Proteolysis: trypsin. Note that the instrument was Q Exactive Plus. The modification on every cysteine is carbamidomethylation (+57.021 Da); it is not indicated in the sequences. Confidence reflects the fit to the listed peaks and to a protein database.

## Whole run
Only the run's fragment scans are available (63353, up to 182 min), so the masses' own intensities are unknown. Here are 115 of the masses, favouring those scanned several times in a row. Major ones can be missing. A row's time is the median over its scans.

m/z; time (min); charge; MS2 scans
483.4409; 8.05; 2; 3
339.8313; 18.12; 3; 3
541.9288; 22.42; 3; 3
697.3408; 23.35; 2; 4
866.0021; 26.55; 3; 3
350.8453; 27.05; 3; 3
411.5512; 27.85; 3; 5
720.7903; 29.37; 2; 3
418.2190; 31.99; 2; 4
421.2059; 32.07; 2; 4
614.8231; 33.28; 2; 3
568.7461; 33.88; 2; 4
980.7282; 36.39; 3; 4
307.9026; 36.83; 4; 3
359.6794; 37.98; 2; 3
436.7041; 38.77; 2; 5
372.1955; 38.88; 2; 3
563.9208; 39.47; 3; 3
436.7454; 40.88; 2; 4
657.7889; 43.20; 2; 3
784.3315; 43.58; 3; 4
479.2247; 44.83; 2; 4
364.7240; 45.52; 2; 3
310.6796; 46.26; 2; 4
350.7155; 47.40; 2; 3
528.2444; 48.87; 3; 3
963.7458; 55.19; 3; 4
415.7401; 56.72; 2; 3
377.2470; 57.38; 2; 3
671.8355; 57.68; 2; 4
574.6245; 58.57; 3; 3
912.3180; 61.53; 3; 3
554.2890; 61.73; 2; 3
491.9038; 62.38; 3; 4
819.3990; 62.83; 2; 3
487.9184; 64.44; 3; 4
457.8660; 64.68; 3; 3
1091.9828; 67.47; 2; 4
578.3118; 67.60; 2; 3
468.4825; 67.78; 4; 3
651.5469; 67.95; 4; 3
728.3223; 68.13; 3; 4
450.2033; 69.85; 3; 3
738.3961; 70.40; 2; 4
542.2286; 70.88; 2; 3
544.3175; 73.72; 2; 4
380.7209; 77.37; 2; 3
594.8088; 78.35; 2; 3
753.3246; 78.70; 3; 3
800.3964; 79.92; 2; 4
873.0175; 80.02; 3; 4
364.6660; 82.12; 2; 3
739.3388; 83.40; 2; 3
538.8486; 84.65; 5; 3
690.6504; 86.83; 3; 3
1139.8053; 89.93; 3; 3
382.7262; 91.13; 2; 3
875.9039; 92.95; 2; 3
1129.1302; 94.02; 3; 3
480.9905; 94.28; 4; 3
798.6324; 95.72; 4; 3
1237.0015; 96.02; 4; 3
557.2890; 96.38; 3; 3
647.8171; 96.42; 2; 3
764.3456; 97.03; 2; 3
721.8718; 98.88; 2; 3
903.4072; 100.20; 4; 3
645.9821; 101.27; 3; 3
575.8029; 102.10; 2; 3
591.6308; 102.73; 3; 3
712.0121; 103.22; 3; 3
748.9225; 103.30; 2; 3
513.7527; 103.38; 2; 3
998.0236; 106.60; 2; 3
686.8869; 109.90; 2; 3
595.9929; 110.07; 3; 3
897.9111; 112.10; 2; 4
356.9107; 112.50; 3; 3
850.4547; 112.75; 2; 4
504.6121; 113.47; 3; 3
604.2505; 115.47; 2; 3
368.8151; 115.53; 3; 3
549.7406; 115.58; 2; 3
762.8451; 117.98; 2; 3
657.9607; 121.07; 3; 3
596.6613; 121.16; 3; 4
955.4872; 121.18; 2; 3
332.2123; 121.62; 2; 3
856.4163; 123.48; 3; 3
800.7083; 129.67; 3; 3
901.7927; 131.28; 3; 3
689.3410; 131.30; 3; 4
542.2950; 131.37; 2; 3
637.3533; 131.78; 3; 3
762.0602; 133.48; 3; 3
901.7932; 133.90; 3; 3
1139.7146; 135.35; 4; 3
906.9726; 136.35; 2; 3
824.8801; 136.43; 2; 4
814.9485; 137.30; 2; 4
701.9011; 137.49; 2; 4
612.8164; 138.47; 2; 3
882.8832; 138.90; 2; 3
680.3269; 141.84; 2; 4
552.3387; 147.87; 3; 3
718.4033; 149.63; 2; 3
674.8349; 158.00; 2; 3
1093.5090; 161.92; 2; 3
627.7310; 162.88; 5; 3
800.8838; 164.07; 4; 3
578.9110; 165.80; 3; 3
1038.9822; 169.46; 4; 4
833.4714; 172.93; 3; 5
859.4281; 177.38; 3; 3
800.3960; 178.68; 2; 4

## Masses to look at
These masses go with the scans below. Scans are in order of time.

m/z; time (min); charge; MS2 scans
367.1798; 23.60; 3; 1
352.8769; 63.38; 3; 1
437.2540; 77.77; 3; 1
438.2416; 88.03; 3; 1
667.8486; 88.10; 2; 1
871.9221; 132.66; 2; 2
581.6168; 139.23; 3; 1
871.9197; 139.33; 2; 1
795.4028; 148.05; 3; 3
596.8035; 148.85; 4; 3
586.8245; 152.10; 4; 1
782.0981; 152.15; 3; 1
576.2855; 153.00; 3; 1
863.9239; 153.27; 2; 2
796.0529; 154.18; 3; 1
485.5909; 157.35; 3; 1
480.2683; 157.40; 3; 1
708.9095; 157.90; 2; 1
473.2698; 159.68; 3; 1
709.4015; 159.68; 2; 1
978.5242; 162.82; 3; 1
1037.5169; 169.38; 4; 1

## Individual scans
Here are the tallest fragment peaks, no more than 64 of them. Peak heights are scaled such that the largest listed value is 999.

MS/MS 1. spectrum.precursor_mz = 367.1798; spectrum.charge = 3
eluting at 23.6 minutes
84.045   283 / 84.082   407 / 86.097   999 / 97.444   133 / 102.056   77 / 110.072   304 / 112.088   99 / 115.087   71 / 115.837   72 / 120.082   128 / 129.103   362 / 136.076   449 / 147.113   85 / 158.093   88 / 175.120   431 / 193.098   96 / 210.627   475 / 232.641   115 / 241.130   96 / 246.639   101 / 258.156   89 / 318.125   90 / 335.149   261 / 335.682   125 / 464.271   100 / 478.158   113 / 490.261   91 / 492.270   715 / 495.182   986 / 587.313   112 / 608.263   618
Ions assigned: {"175.120": "y1 +R", "335.149": "y2 +C", "495.182": "y3 +C", "608.263": "y4 +L", "258.156": "b2 +TR", "492.270": "b4 +PH", "246.639": "b4 2+", "158.093": "y1-NH3", "318.125": "y2-NH3", "478.158": "y3-NH3", "241.130": "b2-NH3", "464.271": "a4", "86.097": "imm L/I", "110.072": "imm H", "112.088": "imm R-NH3"}
Peptide call: TRPHLCCR [0.99]

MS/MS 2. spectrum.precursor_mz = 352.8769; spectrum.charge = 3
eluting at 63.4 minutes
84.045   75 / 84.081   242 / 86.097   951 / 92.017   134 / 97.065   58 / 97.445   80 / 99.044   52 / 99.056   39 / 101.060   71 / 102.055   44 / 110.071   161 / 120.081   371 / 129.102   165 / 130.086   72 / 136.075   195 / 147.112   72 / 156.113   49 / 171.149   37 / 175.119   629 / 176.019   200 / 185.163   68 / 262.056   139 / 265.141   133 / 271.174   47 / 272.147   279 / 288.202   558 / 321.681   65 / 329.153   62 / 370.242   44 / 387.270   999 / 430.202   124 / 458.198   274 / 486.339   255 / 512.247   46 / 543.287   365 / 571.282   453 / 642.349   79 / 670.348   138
Ions assigned: {"175.119": "y1 +R", "288.202": "y2 +L", "387.270": "y3 +V", "486.339": "y4 +V", "329.153": "b3 +GDR", "458.198": "b4 +E", "571.282": "b5 +L", "670.348": "b6 +V", "271.174": "y2-NH3", "370.242": "y3-NH3", "430.202": "a4", "543.287": "a5", "84.045": "imm E-H2O", "86.097": "imm L/I", "102.055": "imm E"}
Peptide call: GDRELVVLR [0.99]

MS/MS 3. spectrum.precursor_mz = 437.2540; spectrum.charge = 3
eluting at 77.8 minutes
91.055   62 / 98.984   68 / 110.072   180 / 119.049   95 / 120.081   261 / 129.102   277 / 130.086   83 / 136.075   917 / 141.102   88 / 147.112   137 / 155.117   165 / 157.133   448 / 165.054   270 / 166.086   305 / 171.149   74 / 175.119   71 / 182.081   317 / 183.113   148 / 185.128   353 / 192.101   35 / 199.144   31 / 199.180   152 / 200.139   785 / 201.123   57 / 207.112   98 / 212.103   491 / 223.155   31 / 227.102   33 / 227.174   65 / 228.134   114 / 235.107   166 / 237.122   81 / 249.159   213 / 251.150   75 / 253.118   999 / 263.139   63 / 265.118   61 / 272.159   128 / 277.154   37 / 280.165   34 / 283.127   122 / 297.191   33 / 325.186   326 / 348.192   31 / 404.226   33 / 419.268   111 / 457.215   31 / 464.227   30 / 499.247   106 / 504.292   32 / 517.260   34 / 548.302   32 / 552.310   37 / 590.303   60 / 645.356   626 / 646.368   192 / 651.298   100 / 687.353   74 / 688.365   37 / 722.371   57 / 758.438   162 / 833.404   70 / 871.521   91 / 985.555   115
Ions assigned: {"147.112": "y1 +K", "548.302": "y5", "645.356": "y6 +P", "758.438": "y7 +L", "871.521": "y8 +I", "985.555": "y9 +N", "228.134": "b2 +NI", "325.186": "b3 +P", "552.310": "b5 +NI", "129.102": "y1-H2O", "130.086": "y1-NH3", "200.139": "a2", "297.191": "a3", "499.247": "int PESGK"}
Peptide call: NIPNILPESGKK [0.99]

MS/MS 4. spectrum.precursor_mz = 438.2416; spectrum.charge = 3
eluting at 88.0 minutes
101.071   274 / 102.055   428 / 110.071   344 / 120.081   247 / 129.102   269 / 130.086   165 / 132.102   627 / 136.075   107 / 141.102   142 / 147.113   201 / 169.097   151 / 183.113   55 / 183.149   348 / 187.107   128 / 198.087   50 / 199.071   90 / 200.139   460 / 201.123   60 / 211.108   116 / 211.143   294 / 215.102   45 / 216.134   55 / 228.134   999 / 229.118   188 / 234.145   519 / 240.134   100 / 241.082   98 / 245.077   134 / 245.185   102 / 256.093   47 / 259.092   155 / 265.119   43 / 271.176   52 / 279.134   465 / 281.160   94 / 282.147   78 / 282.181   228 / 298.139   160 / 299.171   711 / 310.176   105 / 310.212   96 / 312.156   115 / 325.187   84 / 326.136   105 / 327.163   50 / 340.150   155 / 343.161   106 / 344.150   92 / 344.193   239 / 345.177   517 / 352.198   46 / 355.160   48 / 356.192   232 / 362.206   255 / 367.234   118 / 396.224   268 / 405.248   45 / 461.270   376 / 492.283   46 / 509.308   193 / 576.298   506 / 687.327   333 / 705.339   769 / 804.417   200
Ions assigned: {"147.113": "y1 +K", "234.145": "y2 +S", "362.206": "y3 +Q", "461.270": "y4 +V", "576.298": "y5 +D", "705.339": "y6 +E", "228.134": "b2 +NL", "299.171": "b3 +A", "396.224": "b4 +P", "509.308": "b5 +L", "129.102": "y1-H2O", "130.086": "y1-NH3", "216.134": "y2-H2O", "344.193": "y3-H2O", "345.177": "y3-NH3", "687.327": "y6-H2O", "211.108": "b2-NH3", "281.160": "b3-H2O", "282.147": "b3-NH3", "492.283": "b5-NH3", "200.139": "a2", "271.176": "a3", "141.102": "int AP-CO", "169.097": "int AP", "183.149": "int PL-CO", "187.107": "int DV-CO", "201.123": "int VE-CO", "211.143": "int PL", "215.102": "int DV", "229.118": "int VE", "245.077": "int ED", "282.181": "int LAP", "310.212": "int PLV", "343.161": "int DVQ", "101.071": "imm Q", "102.055": "imm E"}
Peptide call: NLAPLVEDVQSK [0.99]

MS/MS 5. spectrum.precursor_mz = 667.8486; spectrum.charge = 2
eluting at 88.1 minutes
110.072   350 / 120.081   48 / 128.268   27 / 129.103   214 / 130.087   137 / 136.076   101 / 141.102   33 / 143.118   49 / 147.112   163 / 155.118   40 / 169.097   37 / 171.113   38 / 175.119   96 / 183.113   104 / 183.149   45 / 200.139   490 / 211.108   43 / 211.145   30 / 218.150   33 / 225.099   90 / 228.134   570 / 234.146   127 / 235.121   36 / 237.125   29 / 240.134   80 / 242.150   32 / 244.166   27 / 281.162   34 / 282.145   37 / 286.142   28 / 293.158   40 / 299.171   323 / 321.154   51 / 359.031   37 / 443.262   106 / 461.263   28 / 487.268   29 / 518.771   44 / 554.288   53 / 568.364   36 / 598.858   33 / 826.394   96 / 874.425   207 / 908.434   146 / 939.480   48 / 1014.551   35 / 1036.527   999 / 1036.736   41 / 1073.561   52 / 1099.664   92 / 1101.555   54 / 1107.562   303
Relative to scan 4, this peptide measures about 21.98 Da heavier. Recurring here: scan 4's b2, b3, y1, y2 and y4.
Ions assigned: {"147.112": "y1 +K", "234.146": "y2 +S", "461.263": "y4 +VQ", "826.394": "y7 +VE(+21.98)D", "939.480": "y8 +L", "1036.527": "y9 +P", "518.771": "y9 2+", "1107.562": "y10 +A", "554.288": "y10 2+", "228.134": "b2 +NL", "299.171": "b3 +A", "874.425": "b8", "1101.555": "b10 +VQ", "129.103": "y1-H2O", "130.087": "y1-NH3", "443.262": "y4-H2O", "211.108": "b2-NH3", "281.162": "b3-H2O", "282.145": "b3-NH3", "200.139": "a2", "1073.561": "a10", "141.102": "int AP-CO", "169.097": "int AP", "183.149": "int PL-CO", "211.145": "int PL"}
Peptide call: NLAPLVEDVQSK, carrying a sodium ion in place of a proton (+21.982 Da) at an undetermined site [0.90]

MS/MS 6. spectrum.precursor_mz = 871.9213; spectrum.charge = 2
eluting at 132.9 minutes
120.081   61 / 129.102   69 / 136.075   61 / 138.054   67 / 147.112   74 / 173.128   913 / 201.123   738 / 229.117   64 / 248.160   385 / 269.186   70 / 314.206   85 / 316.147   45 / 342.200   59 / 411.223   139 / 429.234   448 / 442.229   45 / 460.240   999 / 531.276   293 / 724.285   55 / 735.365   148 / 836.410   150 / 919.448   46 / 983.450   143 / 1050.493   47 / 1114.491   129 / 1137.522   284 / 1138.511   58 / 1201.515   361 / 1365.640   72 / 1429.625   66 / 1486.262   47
Ions assigned: {"147.112": "y1 +K", "248.160": "y2 +T", "460.240": "y4 +PD", "531.276": "y5 +A", "735.365": "y7 +GF", "836.410": "y8 +T", "983.450": "y9 +M(+15.99)", "1114.491": "y10 +M", "1201.515": "y11 +S", "1429.625": "y13 +DI", "201.123": "b2 +SI", "314.206": "b3 +L", "429.234": "b4 +D", "129.102": "y1-H2O", "442.229": "y4-H2O", "919.448": "y9-CH4SO", "1050.493": "y10-CH4SO", "1137.522": "y11-CH4SO", "1365.640": "y13-CH4SO", "411.223": "b4-H2O", "173.128": "a2", "229.117": "int LD", "316.147": "int DIS", "342.200": "int ILD", "120.081": "imm F"}
Peptide call: SILDISMM(+15.99)TGFAPDTK [0.98]

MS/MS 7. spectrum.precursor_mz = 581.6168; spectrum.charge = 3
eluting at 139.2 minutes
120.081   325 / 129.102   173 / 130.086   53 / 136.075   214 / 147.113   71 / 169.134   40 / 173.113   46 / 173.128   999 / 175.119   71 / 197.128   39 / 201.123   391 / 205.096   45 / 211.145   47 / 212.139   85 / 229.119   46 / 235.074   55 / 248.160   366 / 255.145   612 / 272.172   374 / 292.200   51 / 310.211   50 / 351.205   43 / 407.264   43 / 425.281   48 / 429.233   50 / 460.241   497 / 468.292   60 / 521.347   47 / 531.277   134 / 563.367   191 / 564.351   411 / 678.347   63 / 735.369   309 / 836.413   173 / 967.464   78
Same neutral mass as scan 6, in a different charge state, but 6 min later. A modification may sit on another residue here, which would move the fragments between the two sites. The peaks in common include scan 6's b2, b4, y1, y2, y4, y5, y7 and y8.
Ions assigned: {"147.113": "y1 +K", "248.160": "y2 +T", "460.241": "y4 +PD", "531.277": "y5 +A", "678.347": "y6 +F", "735.369": "y7 +G", "836.413": "y8 +T", "967.464": "y9 +M", "201.123": "b2 +SI", "429.233": "b4 +LD", "129.102": "y1-H2O", "130.086": "y1-NH3", "173.128": "a2", "205.096": "int GF", "229.119": "int LD", "235.074": "int SM(+15.99)", "120.081": "imm F"}
Peptide call: SILDISM(+15.99)MTGFAPDTK [0.65]; or SILDISMM(+15.99)TGFAPDTK [0.35]
Localization is not certain.

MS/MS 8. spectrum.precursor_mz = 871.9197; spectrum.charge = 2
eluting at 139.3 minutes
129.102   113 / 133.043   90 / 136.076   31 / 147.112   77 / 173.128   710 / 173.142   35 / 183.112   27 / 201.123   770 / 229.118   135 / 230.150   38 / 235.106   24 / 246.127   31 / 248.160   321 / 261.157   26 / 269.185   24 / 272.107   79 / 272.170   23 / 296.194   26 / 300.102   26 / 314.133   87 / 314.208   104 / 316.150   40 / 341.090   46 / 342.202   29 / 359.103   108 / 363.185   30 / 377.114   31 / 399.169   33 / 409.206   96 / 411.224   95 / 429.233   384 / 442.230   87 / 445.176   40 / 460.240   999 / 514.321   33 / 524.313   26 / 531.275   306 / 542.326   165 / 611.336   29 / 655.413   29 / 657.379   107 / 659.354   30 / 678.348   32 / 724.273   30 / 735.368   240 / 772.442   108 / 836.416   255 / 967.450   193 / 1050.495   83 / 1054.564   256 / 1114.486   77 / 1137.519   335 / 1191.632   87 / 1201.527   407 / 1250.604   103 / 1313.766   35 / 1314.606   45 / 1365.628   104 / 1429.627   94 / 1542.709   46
Same precursor as scan 6, but 6 min later. A modification may sit on another residue here, which would move the fragments between the two sites. Shared peaks include scan 6's y2, y4, y5, y7, y8, y10, y11 and y13.
Ions assigned: {"147.112": "y1 +K", "248.160": "y2 +T", "363.185": "y3 +D", "460.240": "y4 +P", "531.275": "y5 +A", "678.348": "y6 +F", "735.368": "y7 +G", "836.416": "y8 +T", "967.450": "y9 +M", "1114.486": "y10 +M(+15.99)", "1201.527": "y11 +S", "1314.606": "y12 +I", "1429.627": "y13 +D", "1542.709": "y14 +L", "201.123": "b2 +SI", "314.208": "b3 +L", "429.233": "b4 +D", "542.326": "b5 +I", "129.102": "y1-H2O", "230.150": "y2-H2O", "442.230": "y4-H2O", "1050.495": "y10-CH4SO", "1137.519": "y11-CH4SO", "1250.604": "y12-CH4SO", "1365.628": "y13-CH4SO", "183.112": "b2-H2O", "296.194": "b3-H2O", "411.224": "b4-H2O", "524.313": "b5-H2O", "611.336": "b6-H2O", "173.128": "a2", "514.321": "a5", "229.118": "int LD", "314.133": "int PDT", "316.150": "int DIS", "342.202": "int ILD"}
Peptide call: SILDISM(+15.99)MTGFAPDTK [0.98]

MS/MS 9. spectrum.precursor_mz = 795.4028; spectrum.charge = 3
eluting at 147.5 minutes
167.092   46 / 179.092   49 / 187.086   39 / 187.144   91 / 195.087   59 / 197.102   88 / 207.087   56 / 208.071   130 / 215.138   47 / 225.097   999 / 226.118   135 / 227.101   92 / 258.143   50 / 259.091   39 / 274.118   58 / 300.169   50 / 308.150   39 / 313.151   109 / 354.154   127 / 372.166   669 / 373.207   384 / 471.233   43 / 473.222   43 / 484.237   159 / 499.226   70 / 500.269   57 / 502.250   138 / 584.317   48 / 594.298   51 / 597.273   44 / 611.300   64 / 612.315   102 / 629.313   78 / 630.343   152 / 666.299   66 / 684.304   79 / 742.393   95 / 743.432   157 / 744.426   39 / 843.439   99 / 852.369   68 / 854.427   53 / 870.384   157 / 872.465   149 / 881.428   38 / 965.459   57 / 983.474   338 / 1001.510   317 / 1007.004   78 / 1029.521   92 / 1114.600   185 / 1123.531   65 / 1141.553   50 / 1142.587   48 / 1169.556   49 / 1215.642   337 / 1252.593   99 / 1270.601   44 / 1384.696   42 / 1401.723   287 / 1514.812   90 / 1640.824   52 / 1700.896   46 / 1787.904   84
Ions assigned: {"373.207": "y3 +PEK", "502.250": "y4 +E", "630.343": "y5 +K", "743.432": "y6 +L", "872.465": "y7 +E", "1001.510": "y8 +E", "1114.600": "y9 +I", "1215.642": "y10 +T", "1401.723": "y11 +W", "1514.812": "y12 +L", "1700.896": "y13 +W", "1787.904": "y14 +S", "1007.004": "y16 2+ +PQ", "225.097": "b2 +SH", "372.166": "b3 +F", "597.273": "b5 +PQ", "684.304": "b6 +S", "870.384": "b7 +W", "983.474": "b8 +L", "1169.556": "b9 +W", "1270.601": "b10 +T", "258.143": "y2-H2O", "484.237": "y4-H2O", "1384.696": "y11-NH3", "207.087": "b2-H2O", "354.154": "b3-H2O", "666.299": "b6-H2O", "852.369": "b7-H2O", "965.459": "b8-H2O", "1252.593": "b10-H2O", "197.102": "a2", "1141.553": "a9", "187.144": "int TI-CO", "215.138": "int TI", "226.118": "int PQ", "227.101": "int EP", "259.091": "int EE", "274.118": "int SW", "300.169": "int WL", "313.151": "int PQS", "473.222": "int TIEE", "499.226": "int PQSW", "500.269": "int EELK", "612.315": "int PQSWL"}
Peptide call: SHFPQSWLWTIEELKEPEK [0.99]

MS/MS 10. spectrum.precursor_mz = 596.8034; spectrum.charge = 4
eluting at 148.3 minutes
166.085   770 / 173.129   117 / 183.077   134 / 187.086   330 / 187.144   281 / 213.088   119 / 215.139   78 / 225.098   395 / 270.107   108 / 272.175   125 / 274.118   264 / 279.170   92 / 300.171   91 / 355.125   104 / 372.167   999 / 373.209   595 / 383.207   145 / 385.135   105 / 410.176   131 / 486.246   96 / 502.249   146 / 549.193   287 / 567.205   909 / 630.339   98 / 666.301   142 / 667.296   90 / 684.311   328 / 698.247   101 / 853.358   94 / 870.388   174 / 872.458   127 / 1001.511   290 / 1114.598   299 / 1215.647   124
Same neutral mass as scan 9, at another charge. Recurring here: that scan's b6, b7, y3, y4, y5, y8, y9 and y10.
Ions assigned: {"373.209": "y3 +PEK", "502.249": "y4 +E", "630.339": "y5 +K", "1001.511": "y8 +EEL", "1114.598": "y9 +I", "1215.647": "y10 +T", "225.098": "b2 +SH", "372.167": "b3 +F", "684.311": "b6 +PQS", "870.388": "b7 +W", "666.301": "b6-H2O", "853.358": "b7-NH3", "187.144": "int TI-CO", "215.139": "int TI", "272.175": "int WL-CO", "274.118": "int SW", "300.171": "int WL", "486.246": "int WLW"}
Peptide call: SHFPQSWLWTIEELKEPEK [0.99]

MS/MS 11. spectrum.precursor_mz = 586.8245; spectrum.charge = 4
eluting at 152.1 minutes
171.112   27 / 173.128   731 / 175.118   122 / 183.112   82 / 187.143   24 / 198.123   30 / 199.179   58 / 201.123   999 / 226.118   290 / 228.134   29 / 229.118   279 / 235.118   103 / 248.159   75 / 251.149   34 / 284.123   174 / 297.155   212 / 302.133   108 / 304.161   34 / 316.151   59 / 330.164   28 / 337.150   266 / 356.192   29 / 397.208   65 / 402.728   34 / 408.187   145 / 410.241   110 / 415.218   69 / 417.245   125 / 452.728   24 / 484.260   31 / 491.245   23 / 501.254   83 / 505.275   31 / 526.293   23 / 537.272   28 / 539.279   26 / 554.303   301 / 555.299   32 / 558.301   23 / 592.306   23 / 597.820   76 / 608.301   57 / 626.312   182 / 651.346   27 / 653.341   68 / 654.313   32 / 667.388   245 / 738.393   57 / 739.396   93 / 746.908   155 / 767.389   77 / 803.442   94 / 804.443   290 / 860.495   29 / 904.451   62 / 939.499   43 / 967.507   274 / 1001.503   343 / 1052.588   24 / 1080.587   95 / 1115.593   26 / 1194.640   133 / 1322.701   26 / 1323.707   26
Ions assigned: {"175.118": "y1 +R", "304.161": "y2 +E", "417.245": "y3 +L", "554.303": "y4 +H", "667.388": "y5 +L", "804.443": "y6 +H", "402.728": "y6 2+", "967.507": "y7 +Y", "484.260": "y7 2+", "1080.587": "y8 +L", "1194.640": "y9 +N", "597.820": "y9 2+", "1322.701": "y10 +Q", "746.908": "y12 2+ +GL", "803.442": "y13 2+ +L", "201.123": "b2 +SL", "330.164": "b3 +E", "626.312": "b6 +PQA", "739.396": "b7 +L", "653.341": "y10-NH3 2+", "738.393": "y12-NH3 2+", "183.112": "b2-H2O", "537.272": "b5-H2O", "608.301": "b6-H2O", "173.128": "a2", "171.112": "int LG", "198.123": "int PQ-CO", "226.118": "int PQ", "228.134": "int NL", "251.149": "int HL", "297.155": "int PQA", "356.192": "int LQN", "410.241": "int PQAL", "1323.707": "y10 isotope"}
Peptide call: SLEPQALLGLQNLYHLHLER [0.99]

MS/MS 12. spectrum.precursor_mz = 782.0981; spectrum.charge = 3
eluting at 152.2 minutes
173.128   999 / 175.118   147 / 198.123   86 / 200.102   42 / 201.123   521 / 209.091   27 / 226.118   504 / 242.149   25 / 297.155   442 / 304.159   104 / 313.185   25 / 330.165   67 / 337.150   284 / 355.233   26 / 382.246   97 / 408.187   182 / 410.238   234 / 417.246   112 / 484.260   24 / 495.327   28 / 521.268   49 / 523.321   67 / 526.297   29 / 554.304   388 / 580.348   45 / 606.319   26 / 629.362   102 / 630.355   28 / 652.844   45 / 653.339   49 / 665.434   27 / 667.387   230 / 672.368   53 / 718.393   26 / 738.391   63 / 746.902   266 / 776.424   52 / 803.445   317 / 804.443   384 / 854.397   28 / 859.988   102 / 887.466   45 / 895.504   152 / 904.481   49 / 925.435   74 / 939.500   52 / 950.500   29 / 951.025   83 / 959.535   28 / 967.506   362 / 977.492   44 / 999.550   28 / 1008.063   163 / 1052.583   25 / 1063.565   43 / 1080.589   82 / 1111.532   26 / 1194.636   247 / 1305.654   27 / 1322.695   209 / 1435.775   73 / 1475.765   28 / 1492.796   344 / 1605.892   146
Same neutral mass as scan 11, at another charge and at about the same time. The peaks in common include scan 11's y6, y7, y7 2+, y8, y9, y10, y12 2+ and y13 2+.
Ions assigned: {"175.118": "y1 +R", "304.159": "y2 +E", "417.246": "y3 +L", "554.304": "y4 +H", "667.387": "y5 +L", "804.443": "y6 +H", "967.506": "y7 +Y", "484.260": "y7 2+", "1080.589": "y8 +L", "1194.636": "y9 +N", "1322.695": "y10 +Q", "1435.775": "y11 +L", "718.393": "y11 2+", "1492.796": "y12 +G", "746.902": "y12 2+", "1605.892": "y13 +L", "803.445": "y13 2+", "859.988": "y14 2+ +L", "895.504": "y15 2+ +A", "959.535": "y16 2+ +Q", "1008.063": "y17 2+ +P", "201.123": "b2 +SL", "330.165": "b3 +E", "1063.565": "y8-NH3", "1305.654": "y10-NH3", "652.844": "y10-H2O 2+", "653.339": "y10-NH3 2+", "1475.765": "y12-NH3", "738.391": "y12-NH3 2+", "951.025": "y16-NH3 2+", "999.550": "y17-NH3 2+", "173.128": "a2", "776.424": "precursor-NH3 3+", "198.123": "int PQ-CO", "200.102": "int QA", "226.118": "int PQ", "242.149": "int LQ", "297.155": "int PQA", "313.185": "int QAL", "355.233": "int ALLG", "410.238": "int PQAL", "523.321": "int PQALL", "580.348": "int PQALLG"}
Peptide call: SLEPQALLGLQNLYHLHLER [0.99]

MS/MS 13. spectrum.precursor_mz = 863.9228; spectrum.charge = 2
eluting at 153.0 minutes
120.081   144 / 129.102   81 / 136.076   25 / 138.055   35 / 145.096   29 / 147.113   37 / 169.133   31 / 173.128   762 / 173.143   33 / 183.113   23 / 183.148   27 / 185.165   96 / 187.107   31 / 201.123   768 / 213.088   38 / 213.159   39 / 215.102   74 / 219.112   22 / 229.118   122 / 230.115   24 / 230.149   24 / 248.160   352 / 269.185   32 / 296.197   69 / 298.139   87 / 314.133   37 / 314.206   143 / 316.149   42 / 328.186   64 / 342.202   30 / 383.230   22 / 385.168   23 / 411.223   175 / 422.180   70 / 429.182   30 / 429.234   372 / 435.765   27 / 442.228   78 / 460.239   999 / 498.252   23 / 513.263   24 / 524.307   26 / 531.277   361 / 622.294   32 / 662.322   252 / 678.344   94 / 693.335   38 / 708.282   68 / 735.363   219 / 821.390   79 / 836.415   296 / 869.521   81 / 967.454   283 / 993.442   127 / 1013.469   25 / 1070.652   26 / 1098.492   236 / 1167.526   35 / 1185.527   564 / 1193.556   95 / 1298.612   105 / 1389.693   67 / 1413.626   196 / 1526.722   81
Compared with scan 8, the neutral mass is about 15.99 Da lighter. Shared peaks include that scan's y1, y2, y4, y5, y6, y7, y8 and y9. Shifted by that mass: that scan's y10 to 1098.492, y11 to 1185.527, y12 to 1298.612, y13 to 1413.626, y14 to 1526.722.
Ions assigned: {"147.113": "y1 +K", "248.160": "y2 +T", "460.239": "y4 +PD", "531.277": "y5 +A", "678.344": "y6 +F", "735.363": "y7 +G", "836.415": "y8 +T", "967.454": "y9 +M", "1098.492": "y10 +M", "1185.527": "y11 +S", "1298.612": "y12 +I", "1413.626": "y13 +D", "1526.722": "y14 +L", "201.123": "b2 +SI", "314.206": "b3 +L", "429.234": "b4 +D", "129.102": "y1-H2O", "230.149": "y2-H2O", "442.228": "y4-H2O", "513.263": "y5-H2O", "1167.526": "y11-H2O", "183.113": "b2-H2O", "296.197": "b3-H2O", "411.223": "b4-H2O", "524.307": "b5-H2O", "173.128": "a2", "213.088": "int PD", "219.112": "int FA", "229.118": "int LD", "298.139": "int DIS-H2O", "314.133": "int PDT", "316.149": "int DIS", "342.202": "int ILD", "385.168": "int APDT", "120.081": "imm F"}
Peptide call: SILDISMMTGFAPDTK [0.99]

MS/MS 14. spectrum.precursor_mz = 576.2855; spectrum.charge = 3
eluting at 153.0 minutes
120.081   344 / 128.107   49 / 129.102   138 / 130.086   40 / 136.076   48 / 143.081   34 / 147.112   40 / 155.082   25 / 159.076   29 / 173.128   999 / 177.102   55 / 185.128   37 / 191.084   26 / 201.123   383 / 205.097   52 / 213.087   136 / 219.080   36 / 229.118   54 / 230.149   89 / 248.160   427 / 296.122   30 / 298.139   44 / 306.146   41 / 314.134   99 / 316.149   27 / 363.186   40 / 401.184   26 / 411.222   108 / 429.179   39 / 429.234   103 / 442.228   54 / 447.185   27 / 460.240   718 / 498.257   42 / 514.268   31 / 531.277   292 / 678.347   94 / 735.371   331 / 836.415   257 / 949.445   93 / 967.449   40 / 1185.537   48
The same neutral mass as scan 13, in a different charge state and at about the same time. The peaks in common include scan 13's y2, y4, y5, y6, y7, y8, y9 and y11.
Ions assigned: {"147.112": "y1 +K", "248.160": "y2 +T", "363.186": "y3 +D", "460.240": "y4 +P", "531.277": "y5 +A", "678.347": "y6 +F", "735.371": "y7 +G", "836.415": "y8 +T", "967.449": "y9 +M", "1185.537": "y11 +SM", "201.123": "b2 +SI", "429.234": "b4 +LD", "129.102": "y1-H2O", "130.086": "y1-NH3", "230.149": "y2-H2O", "442.228": "y4-H2O", "949.445": "y9-H2O", "411.222": "b4-H2O", "173.128": "a2", "159.076": "int TG", "177.102": "int GF-CO", "191.084": "int SM-CO", "205.097": "int GF", "213.087": "int PD", "219.080": "int SM", "229.118": "int LD", "296.122": "int PDT-H2O", "298.139": "int DIS-H2O", "306.146": "int TGF", "314.134": "int PDT", "316.149": "int DIS", "120.081": "imm F"}
Peptide call: SILDISMMTGFAPDTK [0.98]

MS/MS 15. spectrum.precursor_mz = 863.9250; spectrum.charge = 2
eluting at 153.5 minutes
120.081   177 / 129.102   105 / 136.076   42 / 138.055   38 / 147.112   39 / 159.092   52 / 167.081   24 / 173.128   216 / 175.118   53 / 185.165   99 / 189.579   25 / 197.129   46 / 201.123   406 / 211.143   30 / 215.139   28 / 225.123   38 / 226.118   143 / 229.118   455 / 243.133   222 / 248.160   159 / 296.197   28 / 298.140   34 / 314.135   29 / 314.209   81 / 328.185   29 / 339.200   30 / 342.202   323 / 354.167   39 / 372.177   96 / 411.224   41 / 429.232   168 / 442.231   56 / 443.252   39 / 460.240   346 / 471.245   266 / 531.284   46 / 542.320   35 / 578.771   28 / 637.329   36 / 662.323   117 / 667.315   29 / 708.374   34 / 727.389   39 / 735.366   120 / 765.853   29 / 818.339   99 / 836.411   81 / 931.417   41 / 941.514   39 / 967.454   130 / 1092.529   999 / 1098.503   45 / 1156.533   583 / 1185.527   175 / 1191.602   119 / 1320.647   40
Same neutral mass as scan 14, at another charge. The peaks in common include scan 14's y1, y2, y4, y5, y7, y8, y9 and y11.
Ions assigned: {"147.112": "y1 +K", "248.160": "y2 +T", "460.240": "y4 +PD", "531.284": "y5 +A", "735.366": "y7 +GF", "836.411": "y8 +T", "967.454": "y9 +M", "1098.503": "y10 +M", "1185.527": "y11 +S", "201.123": "b2 +SI", "314.209": "b3 +L", "429.232": "b4 +D", "542.320": "b5 +I", "129.102": "y1-H2O", "442.231": "y4-H2O", "296.197": "b3-H2O", "411.224": "b4-H2O", "173.128": "a2", "314.135": "int PDT", "342.202": "int ILD", "120.081": "imm F"}
Peptide call: SILDISMMTGFAPDTK [0.99]

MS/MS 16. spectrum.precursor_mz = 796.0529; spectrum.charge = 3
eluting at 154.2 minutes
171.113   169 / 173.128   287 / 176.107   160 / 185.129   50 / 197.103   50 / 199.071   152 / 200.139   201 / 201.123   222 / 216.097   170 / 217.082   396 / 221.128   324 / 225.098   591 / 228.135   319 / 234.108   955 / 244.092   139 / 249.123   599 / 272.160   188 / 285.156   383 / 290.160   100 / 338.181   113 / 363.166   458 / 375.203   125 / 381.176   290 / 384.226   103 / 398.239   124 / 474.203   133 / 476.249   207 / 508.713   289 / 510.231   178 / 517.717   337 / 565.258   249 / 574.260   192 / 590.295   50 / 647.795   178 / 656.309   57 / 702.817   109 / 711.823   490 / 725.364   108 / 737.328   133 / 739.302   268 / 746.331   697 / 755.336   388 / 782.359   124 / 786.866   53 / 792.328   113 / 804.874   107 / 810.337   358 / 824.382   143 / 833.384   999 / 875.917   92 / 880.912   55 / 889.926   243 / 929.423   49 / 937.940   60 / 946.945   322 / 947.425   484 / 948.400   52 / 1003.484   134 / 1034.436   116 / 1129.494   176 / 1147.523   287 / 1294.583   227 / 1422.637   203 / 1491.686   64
Ions assigned: {"234.108": "y2 +TN", "381.176": "y3 +F", "225.098": "b2 +HS", "338.181": "b3 +L", "510.231": "b5 +GD", "739.302": "b7 +ND", "810.337": "b8 +A", "474.203": "b9 2+ +H", "1034.436": "b10 +S", "517.717": "b10 2+", "1147.523": "b11 +I", "574.260": "b11 2+", "1294.583": "b12 +F", "647.795": "b12 2+", "1422.637": "b13 +Q", "711.823": "b13 2+", "755.336": "b14 2+ +S", "804.874": "b15 2+ +V", "833.384": "b16 2+ +G", "889.926": "b17 2+ +I", "946.945": "b18 2+ +N", "1003.484": "b19 2+ +I", "216.097": "y2-H2O", "217.082": "y2-NH3", "363.166": "y3-H2O", "476.249": "y4-H2O", "590.295": "y5-H2O", "792.328": "b8-H2O", "508.713": "b10-H2O 2+", "1129.494": "b11-H2O", "565.258": "b11-H2O 2+", "702.817": "b13-H2O 2+", "746.331": "b14-H2O 2+", "824.382": "b16-H2O 2+", "937.940": "b18-H2O 2+", "197.103": "a2", "171.113": "int LG", "173.128": "int SL-CO", "200.139": "int IN-CO", "201.123": "int SL", "221.128": "int FT-CO", "228.135": "int IN", "249.123": "int FT", "285.156": "int GIN", "375.203": "int NIF", "384.226": "int VGIN", "398.239": "int GINI"}
Peptide call: HSLGDNDAHSIFQSVGINIFTN [0.99]

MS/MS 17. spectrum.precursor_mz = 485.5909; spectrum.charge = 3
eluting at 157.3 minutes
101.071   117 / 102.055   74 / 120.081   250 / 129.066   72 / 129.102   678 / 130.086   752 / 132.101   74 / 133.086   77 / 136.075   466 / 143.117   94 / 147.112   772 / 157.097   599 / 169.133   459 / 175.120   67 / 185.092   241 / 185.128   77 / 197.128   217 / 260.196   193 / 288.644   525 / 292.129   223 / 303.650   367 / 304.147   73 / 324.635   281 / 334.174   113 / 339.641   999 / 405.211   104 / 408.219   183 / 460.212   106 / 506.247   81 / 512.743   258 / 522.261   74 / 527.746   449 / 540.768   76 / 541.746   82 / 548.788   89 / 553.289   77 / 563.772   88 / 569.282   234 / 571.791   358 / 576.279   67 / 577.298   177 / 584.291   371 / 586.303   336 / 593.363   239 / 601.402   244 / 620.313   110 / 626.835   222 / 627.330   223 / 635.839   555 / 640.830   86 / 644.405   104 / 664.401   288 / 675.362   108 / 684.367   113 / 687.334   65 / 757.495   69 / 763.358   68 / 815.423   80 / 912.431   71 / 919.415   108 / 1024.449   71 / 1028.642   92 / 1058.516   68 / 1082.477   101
Ions assigned: none
Peptide call: unknown

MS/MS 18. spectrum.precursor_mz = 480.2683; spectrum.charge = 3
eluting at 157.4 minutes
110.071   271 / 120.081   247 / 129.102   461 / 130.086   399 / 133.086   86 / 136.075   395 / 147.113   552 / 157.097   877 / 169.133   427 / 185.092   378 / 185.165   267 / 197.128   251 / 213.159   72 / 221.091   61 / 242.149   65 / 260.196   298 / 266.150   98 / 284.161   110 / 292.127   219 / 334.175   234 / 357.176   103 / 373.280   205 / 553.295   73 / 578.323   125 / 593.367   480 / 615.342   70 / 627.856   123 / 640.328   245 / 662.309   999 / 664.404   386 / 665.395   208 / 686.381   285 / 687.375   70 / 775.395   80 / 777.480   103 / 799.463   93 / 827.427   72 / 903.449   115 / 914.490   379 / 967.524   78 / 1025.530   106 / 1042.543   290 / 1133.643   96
Ions assigned: {"147.113": "y1 +K", "260.196": "y2 +L", "373.280": "y3 +L", "593.367": "y5 +GY", "664.404": "y6 +A", "777.480": "y7 +I", "914.490": "y8 +D(+21.98)", "1042.543": "y9 +Q", "578.323": "y10 2+ +L", "627.856": "y11 2+ +V", "185.092": "b2 +SP", "284.161": "b3 +V", "662.309": "b6 +LQD(+21.98)", "775.395": "b7 +I", "903.449": "b9 +AG", "129.102": "y1-H2O", "130.086": "y1-NH3", "1025.530": "y9-NH3", "266.150": "b3-H2O", "157.097": "a2", "169.133": "int PV-CO", "185.165": "int VL-CO", "197.128": "int PV", "213.159": "int VL", "221.091": "int GY", "242.149": "int LQ", "292.127": "int AGY", "334.175": "int GYL", "136.075": "imm Y"}
Peptide call: SPVLQDIAGYLLK + a sodium ion in place of a proton (+21.982 Da) (site open) [0.90]

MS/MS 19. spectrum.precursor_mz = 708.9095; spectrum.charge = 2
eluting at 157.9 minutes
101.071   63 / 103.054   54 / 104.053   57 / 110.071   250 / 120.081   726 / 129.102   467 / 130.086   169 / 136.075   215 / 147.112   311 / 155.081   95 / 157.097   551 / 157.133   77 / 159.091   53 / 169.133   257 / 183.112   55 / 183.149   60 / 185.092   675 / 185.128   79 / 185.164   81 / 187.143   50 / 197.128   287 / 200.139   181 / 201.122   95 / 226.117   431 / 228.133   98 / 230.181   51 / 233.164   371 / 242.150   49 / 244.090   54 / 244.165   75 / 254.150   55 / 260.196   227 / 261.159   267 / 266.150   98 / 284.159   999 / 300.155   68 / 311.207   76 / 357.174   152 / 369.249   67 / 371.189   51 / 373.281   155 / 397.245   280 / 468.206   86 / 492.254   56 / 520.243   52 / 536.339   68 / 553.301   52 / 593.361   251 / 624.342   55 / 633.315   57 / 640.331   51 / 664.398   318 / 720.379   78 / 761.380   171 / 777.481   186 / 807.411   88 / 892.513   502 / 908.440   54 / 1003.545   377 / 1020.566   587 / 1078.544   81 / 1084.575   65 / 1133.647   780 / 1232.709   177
Against scan 18, this peptide measures about 21.98 Da lighter. Shared peaks include that scan's b2, b3, y1, y2, y3, y5, y6 and y7. Moved by the same mass: that scan's b6 to 640.331, y8 to 892.513, y9 to 1020.566.
Ions assigned: {"147.112": "y1 +K", "260.196": "y2 +L", "373.281": "y3 +L", "536.339": "y4 +Y", "593.361": "y5 +G", "664.398": "y6 +A", "777.481": "y7 +I", "892.513": "y8 +D", "1020.566": "y9 +Q", "1133.647": "y10 +L", "1232.709": "y11 +V", "185.092": "b2 +SP", "284.159": "b3 +V", "397.245": "b4 +L", "640.331": "b6 +QD", "129.102": "y1-H2O", "130.086": "y1-NH3", "1003.545": "y9-NH3", "266.150": "b3-H2O", "807.411": "b8-NH3", "157.097": "a2", "369.249": "a4", "157.133": "int IA-CO", "169.133": "int PV-CO", "185.128": "int IA", "197.128": "int PV", "242.150": "int LQ", "244.090": "int QD", "300.155": "int DIA", "357.174": "int LQD", "101.071": "imm Q", "136.075": "imm Y"}
Peptide call: SPVLQDIAGYLLK [0.99]

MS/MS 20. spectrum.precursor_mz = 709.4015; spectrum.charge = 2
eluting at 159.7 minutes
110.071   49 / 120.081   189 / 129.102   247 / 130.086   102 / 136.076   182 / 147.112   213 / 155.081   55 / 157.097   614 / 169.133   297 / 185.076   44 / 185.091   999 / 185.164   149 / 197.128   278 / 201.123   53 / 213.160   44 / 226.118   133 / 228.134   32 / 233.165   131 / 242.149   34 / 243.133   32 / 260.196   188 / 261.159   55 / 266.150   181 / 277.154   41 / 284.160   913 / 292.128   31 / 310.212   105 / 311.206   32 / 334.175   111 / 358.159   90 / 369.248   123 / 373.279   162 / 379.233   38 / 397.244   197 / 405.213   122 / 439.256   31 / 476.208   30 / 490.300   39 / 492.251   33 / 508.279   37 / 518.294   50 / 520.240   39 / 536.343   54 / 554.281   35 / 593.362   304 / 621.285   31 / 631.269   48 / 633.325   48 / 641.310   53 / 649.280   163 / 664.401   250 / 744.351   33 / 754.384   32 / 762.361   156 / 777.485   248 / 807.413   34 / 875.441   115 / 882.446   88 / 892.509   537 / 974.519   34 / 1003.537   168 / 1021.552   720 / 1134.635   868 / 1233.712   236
Relative to scan 19, the neutral mass is about 0.98 Da heavier. Shared peaks include scan 19's y1, y2, y3, y4, y5, y6, y7 and y8. Moved by the same mass: that scan's b6 to 641.310, y9 to 1021.552, y10 to 1134.635, y11 to 1233.712.
Ions assigned: {"147.112": "y1 +K", "260.196": "y2 +L", "373.279": "y3 +L", "536.343": "y4 +Y", "593.362": "y5 +G", "664.401": "y6 +A", "777.485": "y7 +I", "892.509": "y8 +D", "1021.552": "y9 +Q(+0.98)", "1134.635": "y10 +L", "1233.712": "y11 +V", "185.091": "b2 +SP", "284.160": "b3 +V", "397.244": "b4 +L", "641.310": "b6 +Q(+0.98)D", "882.446": "b9 +IAG", "129.102": "y1-H2O", "130.086": "y1-NH3", "1003.537": "y9-H2O", "266.150": "b3-H2O", "379.233": "b4-H2O", "508.279": "b5-H2O", "807.413": "b8-H2O", "157.097": "a2", "369.248": "a4", "169.133": "int PV-CO", "185.164": "int VL-CO", "197.128": "int PV", "213.160": "int VL", "242.149": "int IAG", "243.133": "int LQ(+0.98)", "277.154": "int YL", "292.128": "int AGY", "310.212": "int PVL", "334.175": "int GYL", "358.159": "int LQ(+0.98)D", "405.213": "int IAGY", "439.256": "int PVLQ(+0.98)", "554.281": "int PVLQ(+0.98)D", "136.076": "imm Y"}
Peptide call: SPVLQ(+0.98)DIAGYLLK [0.99]

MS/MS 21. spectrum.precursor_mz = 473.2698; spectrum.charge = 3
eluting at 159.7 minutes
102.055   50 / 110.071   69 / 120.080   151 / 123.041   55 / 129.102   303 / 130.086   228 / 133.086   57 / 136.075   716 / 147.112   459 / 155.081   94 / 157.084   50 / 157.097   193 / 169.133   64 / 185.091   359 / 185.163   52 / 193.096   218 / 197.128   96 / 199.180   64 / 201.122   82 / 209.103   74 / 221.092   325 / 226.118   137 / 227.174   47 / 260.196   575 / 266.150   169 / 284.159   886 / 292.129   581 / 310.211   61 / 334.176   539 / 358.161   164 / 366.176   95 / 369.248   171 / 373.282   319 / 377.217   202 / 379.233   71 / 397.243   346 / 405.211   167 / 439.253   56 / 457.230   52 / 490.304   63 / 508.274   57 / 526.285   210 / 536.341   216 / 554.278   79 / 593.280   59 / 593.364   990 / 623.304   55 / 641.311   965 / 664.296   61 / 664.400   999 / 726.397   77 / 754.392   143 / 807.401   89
The same neutral mass as scan 20, in a different charge state and at about the same time. Shared peaks include that scan's b4, b6, y1, y2, y3, y4, y5 and y6.
Ions assigned: {"147.112": "y1 +K", "260.196": "y2 +L", "373.282": "y3 +L", "536.341": "y4 +Y", "593.364": "y5 +G", "664.400": "y6 +A", "185.091": "b2 +SP", "284.159": "b3 +V", "397.243": "b4 +L", "526.285": "b5 +Q(+0.98)", "641.311": "b6 +D", "754.392": "b7 +I", "129.102": "y1-H2O", "130.086": "y1-NH3", "266.150": "b3-H2O", "379.233": "b4-H2O", "508.274": "b5-H2O", "623.304": "b6-H2O", "157.097": "a2", "369.248": "a4", "726.397": "a7", "169.133": "int PV-CO", "193.096": "int GY-CO", "197.128": "int PV", "199.180": "int LL-CO", "221.092": "int GY", "227.174": "int LL", "292.129": "int AGY", "310.211": "int PVL", "334.176": "int GYL", "358.161": "int LQ(+0.98)D", "405.211": "int IAGY", "439.253": "int PVLQ(+0.98)", "457.230": "int VLQ(+0.98)D", "554.278": "int PVLQ(+0.98)D", "136.075": "imm Y"}
Peptide call: SPVLQ(+0.98)DIAGYLLK [0.99]

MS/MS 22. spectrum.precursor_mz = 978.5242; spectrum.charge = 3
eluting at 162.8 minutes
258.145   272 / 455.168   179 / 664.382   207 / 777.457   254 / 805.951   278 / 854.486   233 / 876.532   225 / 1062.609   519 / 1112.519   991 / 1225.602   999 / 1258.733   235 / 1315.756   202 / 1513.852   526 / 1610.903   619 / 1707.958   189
Ions assigned: {"664.382": "y6", "777.457": "y7 +L", "876.532": "y8 +V", "1062.609": "y9 +W", "1258.733": "y11 +PV", "1315.756": "y12 +G", "1513.852": "y14 +PT", "1610.903": "y15 +P", "805.951": "y15 2+", "1707.958": "y16 +P", "854.486": "y16 2+", "1112.519": "b10", "1225.602": "b11 +I", "455.168": "int HAMD"}
Peptide call: LCTVALHAMDIPPPTGPVWVLGATFIR as its M+1 isotope [0.90]

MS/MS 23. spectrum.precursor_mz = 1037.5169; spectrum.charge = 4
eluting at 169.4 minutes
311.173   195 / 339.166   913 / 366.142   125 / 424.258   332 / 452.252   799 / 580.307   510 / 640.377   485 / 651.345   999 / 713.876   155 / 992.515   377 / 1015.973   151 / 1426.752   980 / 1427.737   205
Ions assigned: {"1426.752": "y12", "713.876": "y12 2+", "1015.973": "y18 2+", "339.166": "b3 +(-17.03)-QNL", "452.252": "b4 +L", "580.307": "b5 +Q", "651.345": "b6 +A", "992.515": "b10", "311.173": "a3", "424.258": "a4"}
Peptide call: (-17.03)-QNLLQAAGNVGQASGELLQQIGESDTDPHFQDVLMQLAK [0.60]

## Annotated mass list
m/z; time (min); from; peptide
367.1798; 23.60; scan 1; TRPHLCCR
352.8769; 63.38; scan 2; GDRELVVLR
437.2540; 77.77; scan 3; NIPNILPESGKK
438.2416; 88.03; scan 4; NLAPLVEDVQSK
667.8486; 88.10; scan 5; NLAPLVEDVQSK, carrying a sodium ion in place of a proton (+21.982 Da) at an undetermined site
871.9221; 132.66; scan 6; SILDISMM(+15.99)TGFAPDTK
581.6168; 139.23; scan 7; SILDISM(+15.99)MTGFAPDTK (site uncertain)
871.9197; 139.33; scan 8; SILDISM(+15.99)MTGFAPDTK
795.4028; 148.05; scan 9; SHFPQSWLWTIEELKEPEK
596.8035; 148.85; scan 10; SHFPQSWLWTIEELKEPEK
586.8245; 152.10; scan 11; SLEPQALLGLQNLYHLHLER
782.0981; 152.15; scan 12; SLEPQALLGLQNLYHLHLER
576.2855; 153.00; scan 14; SILDISMMTGFAPDTK
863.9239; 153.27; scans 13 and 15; SILDISMMTGFAPDTK
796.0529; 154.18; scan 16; HSLGDNDAHSIFQSVGINIFTN
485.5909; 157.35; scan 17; not assigned
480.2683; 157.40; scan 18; SPVLQDIAGYLLK + a sodium ion in place of a proton (+21.982 Da) (site open)
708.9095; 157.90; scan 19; SPVLQDIAGYLLK
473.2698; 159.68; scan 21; SPVLQ(+0.98)DIAGYLLK
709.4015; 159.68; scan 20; SPVLQ(+0.98)DIAGYLLK
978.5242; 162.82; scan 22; LCTVALHAMDIPPPTGPVWVLGATFIR as its M+1 isotope
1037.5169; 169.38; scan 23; (-17.03)-QNLLQAAGNVGQASGELLQQIGESDTDPHFQDVLMQLAK (uncertain)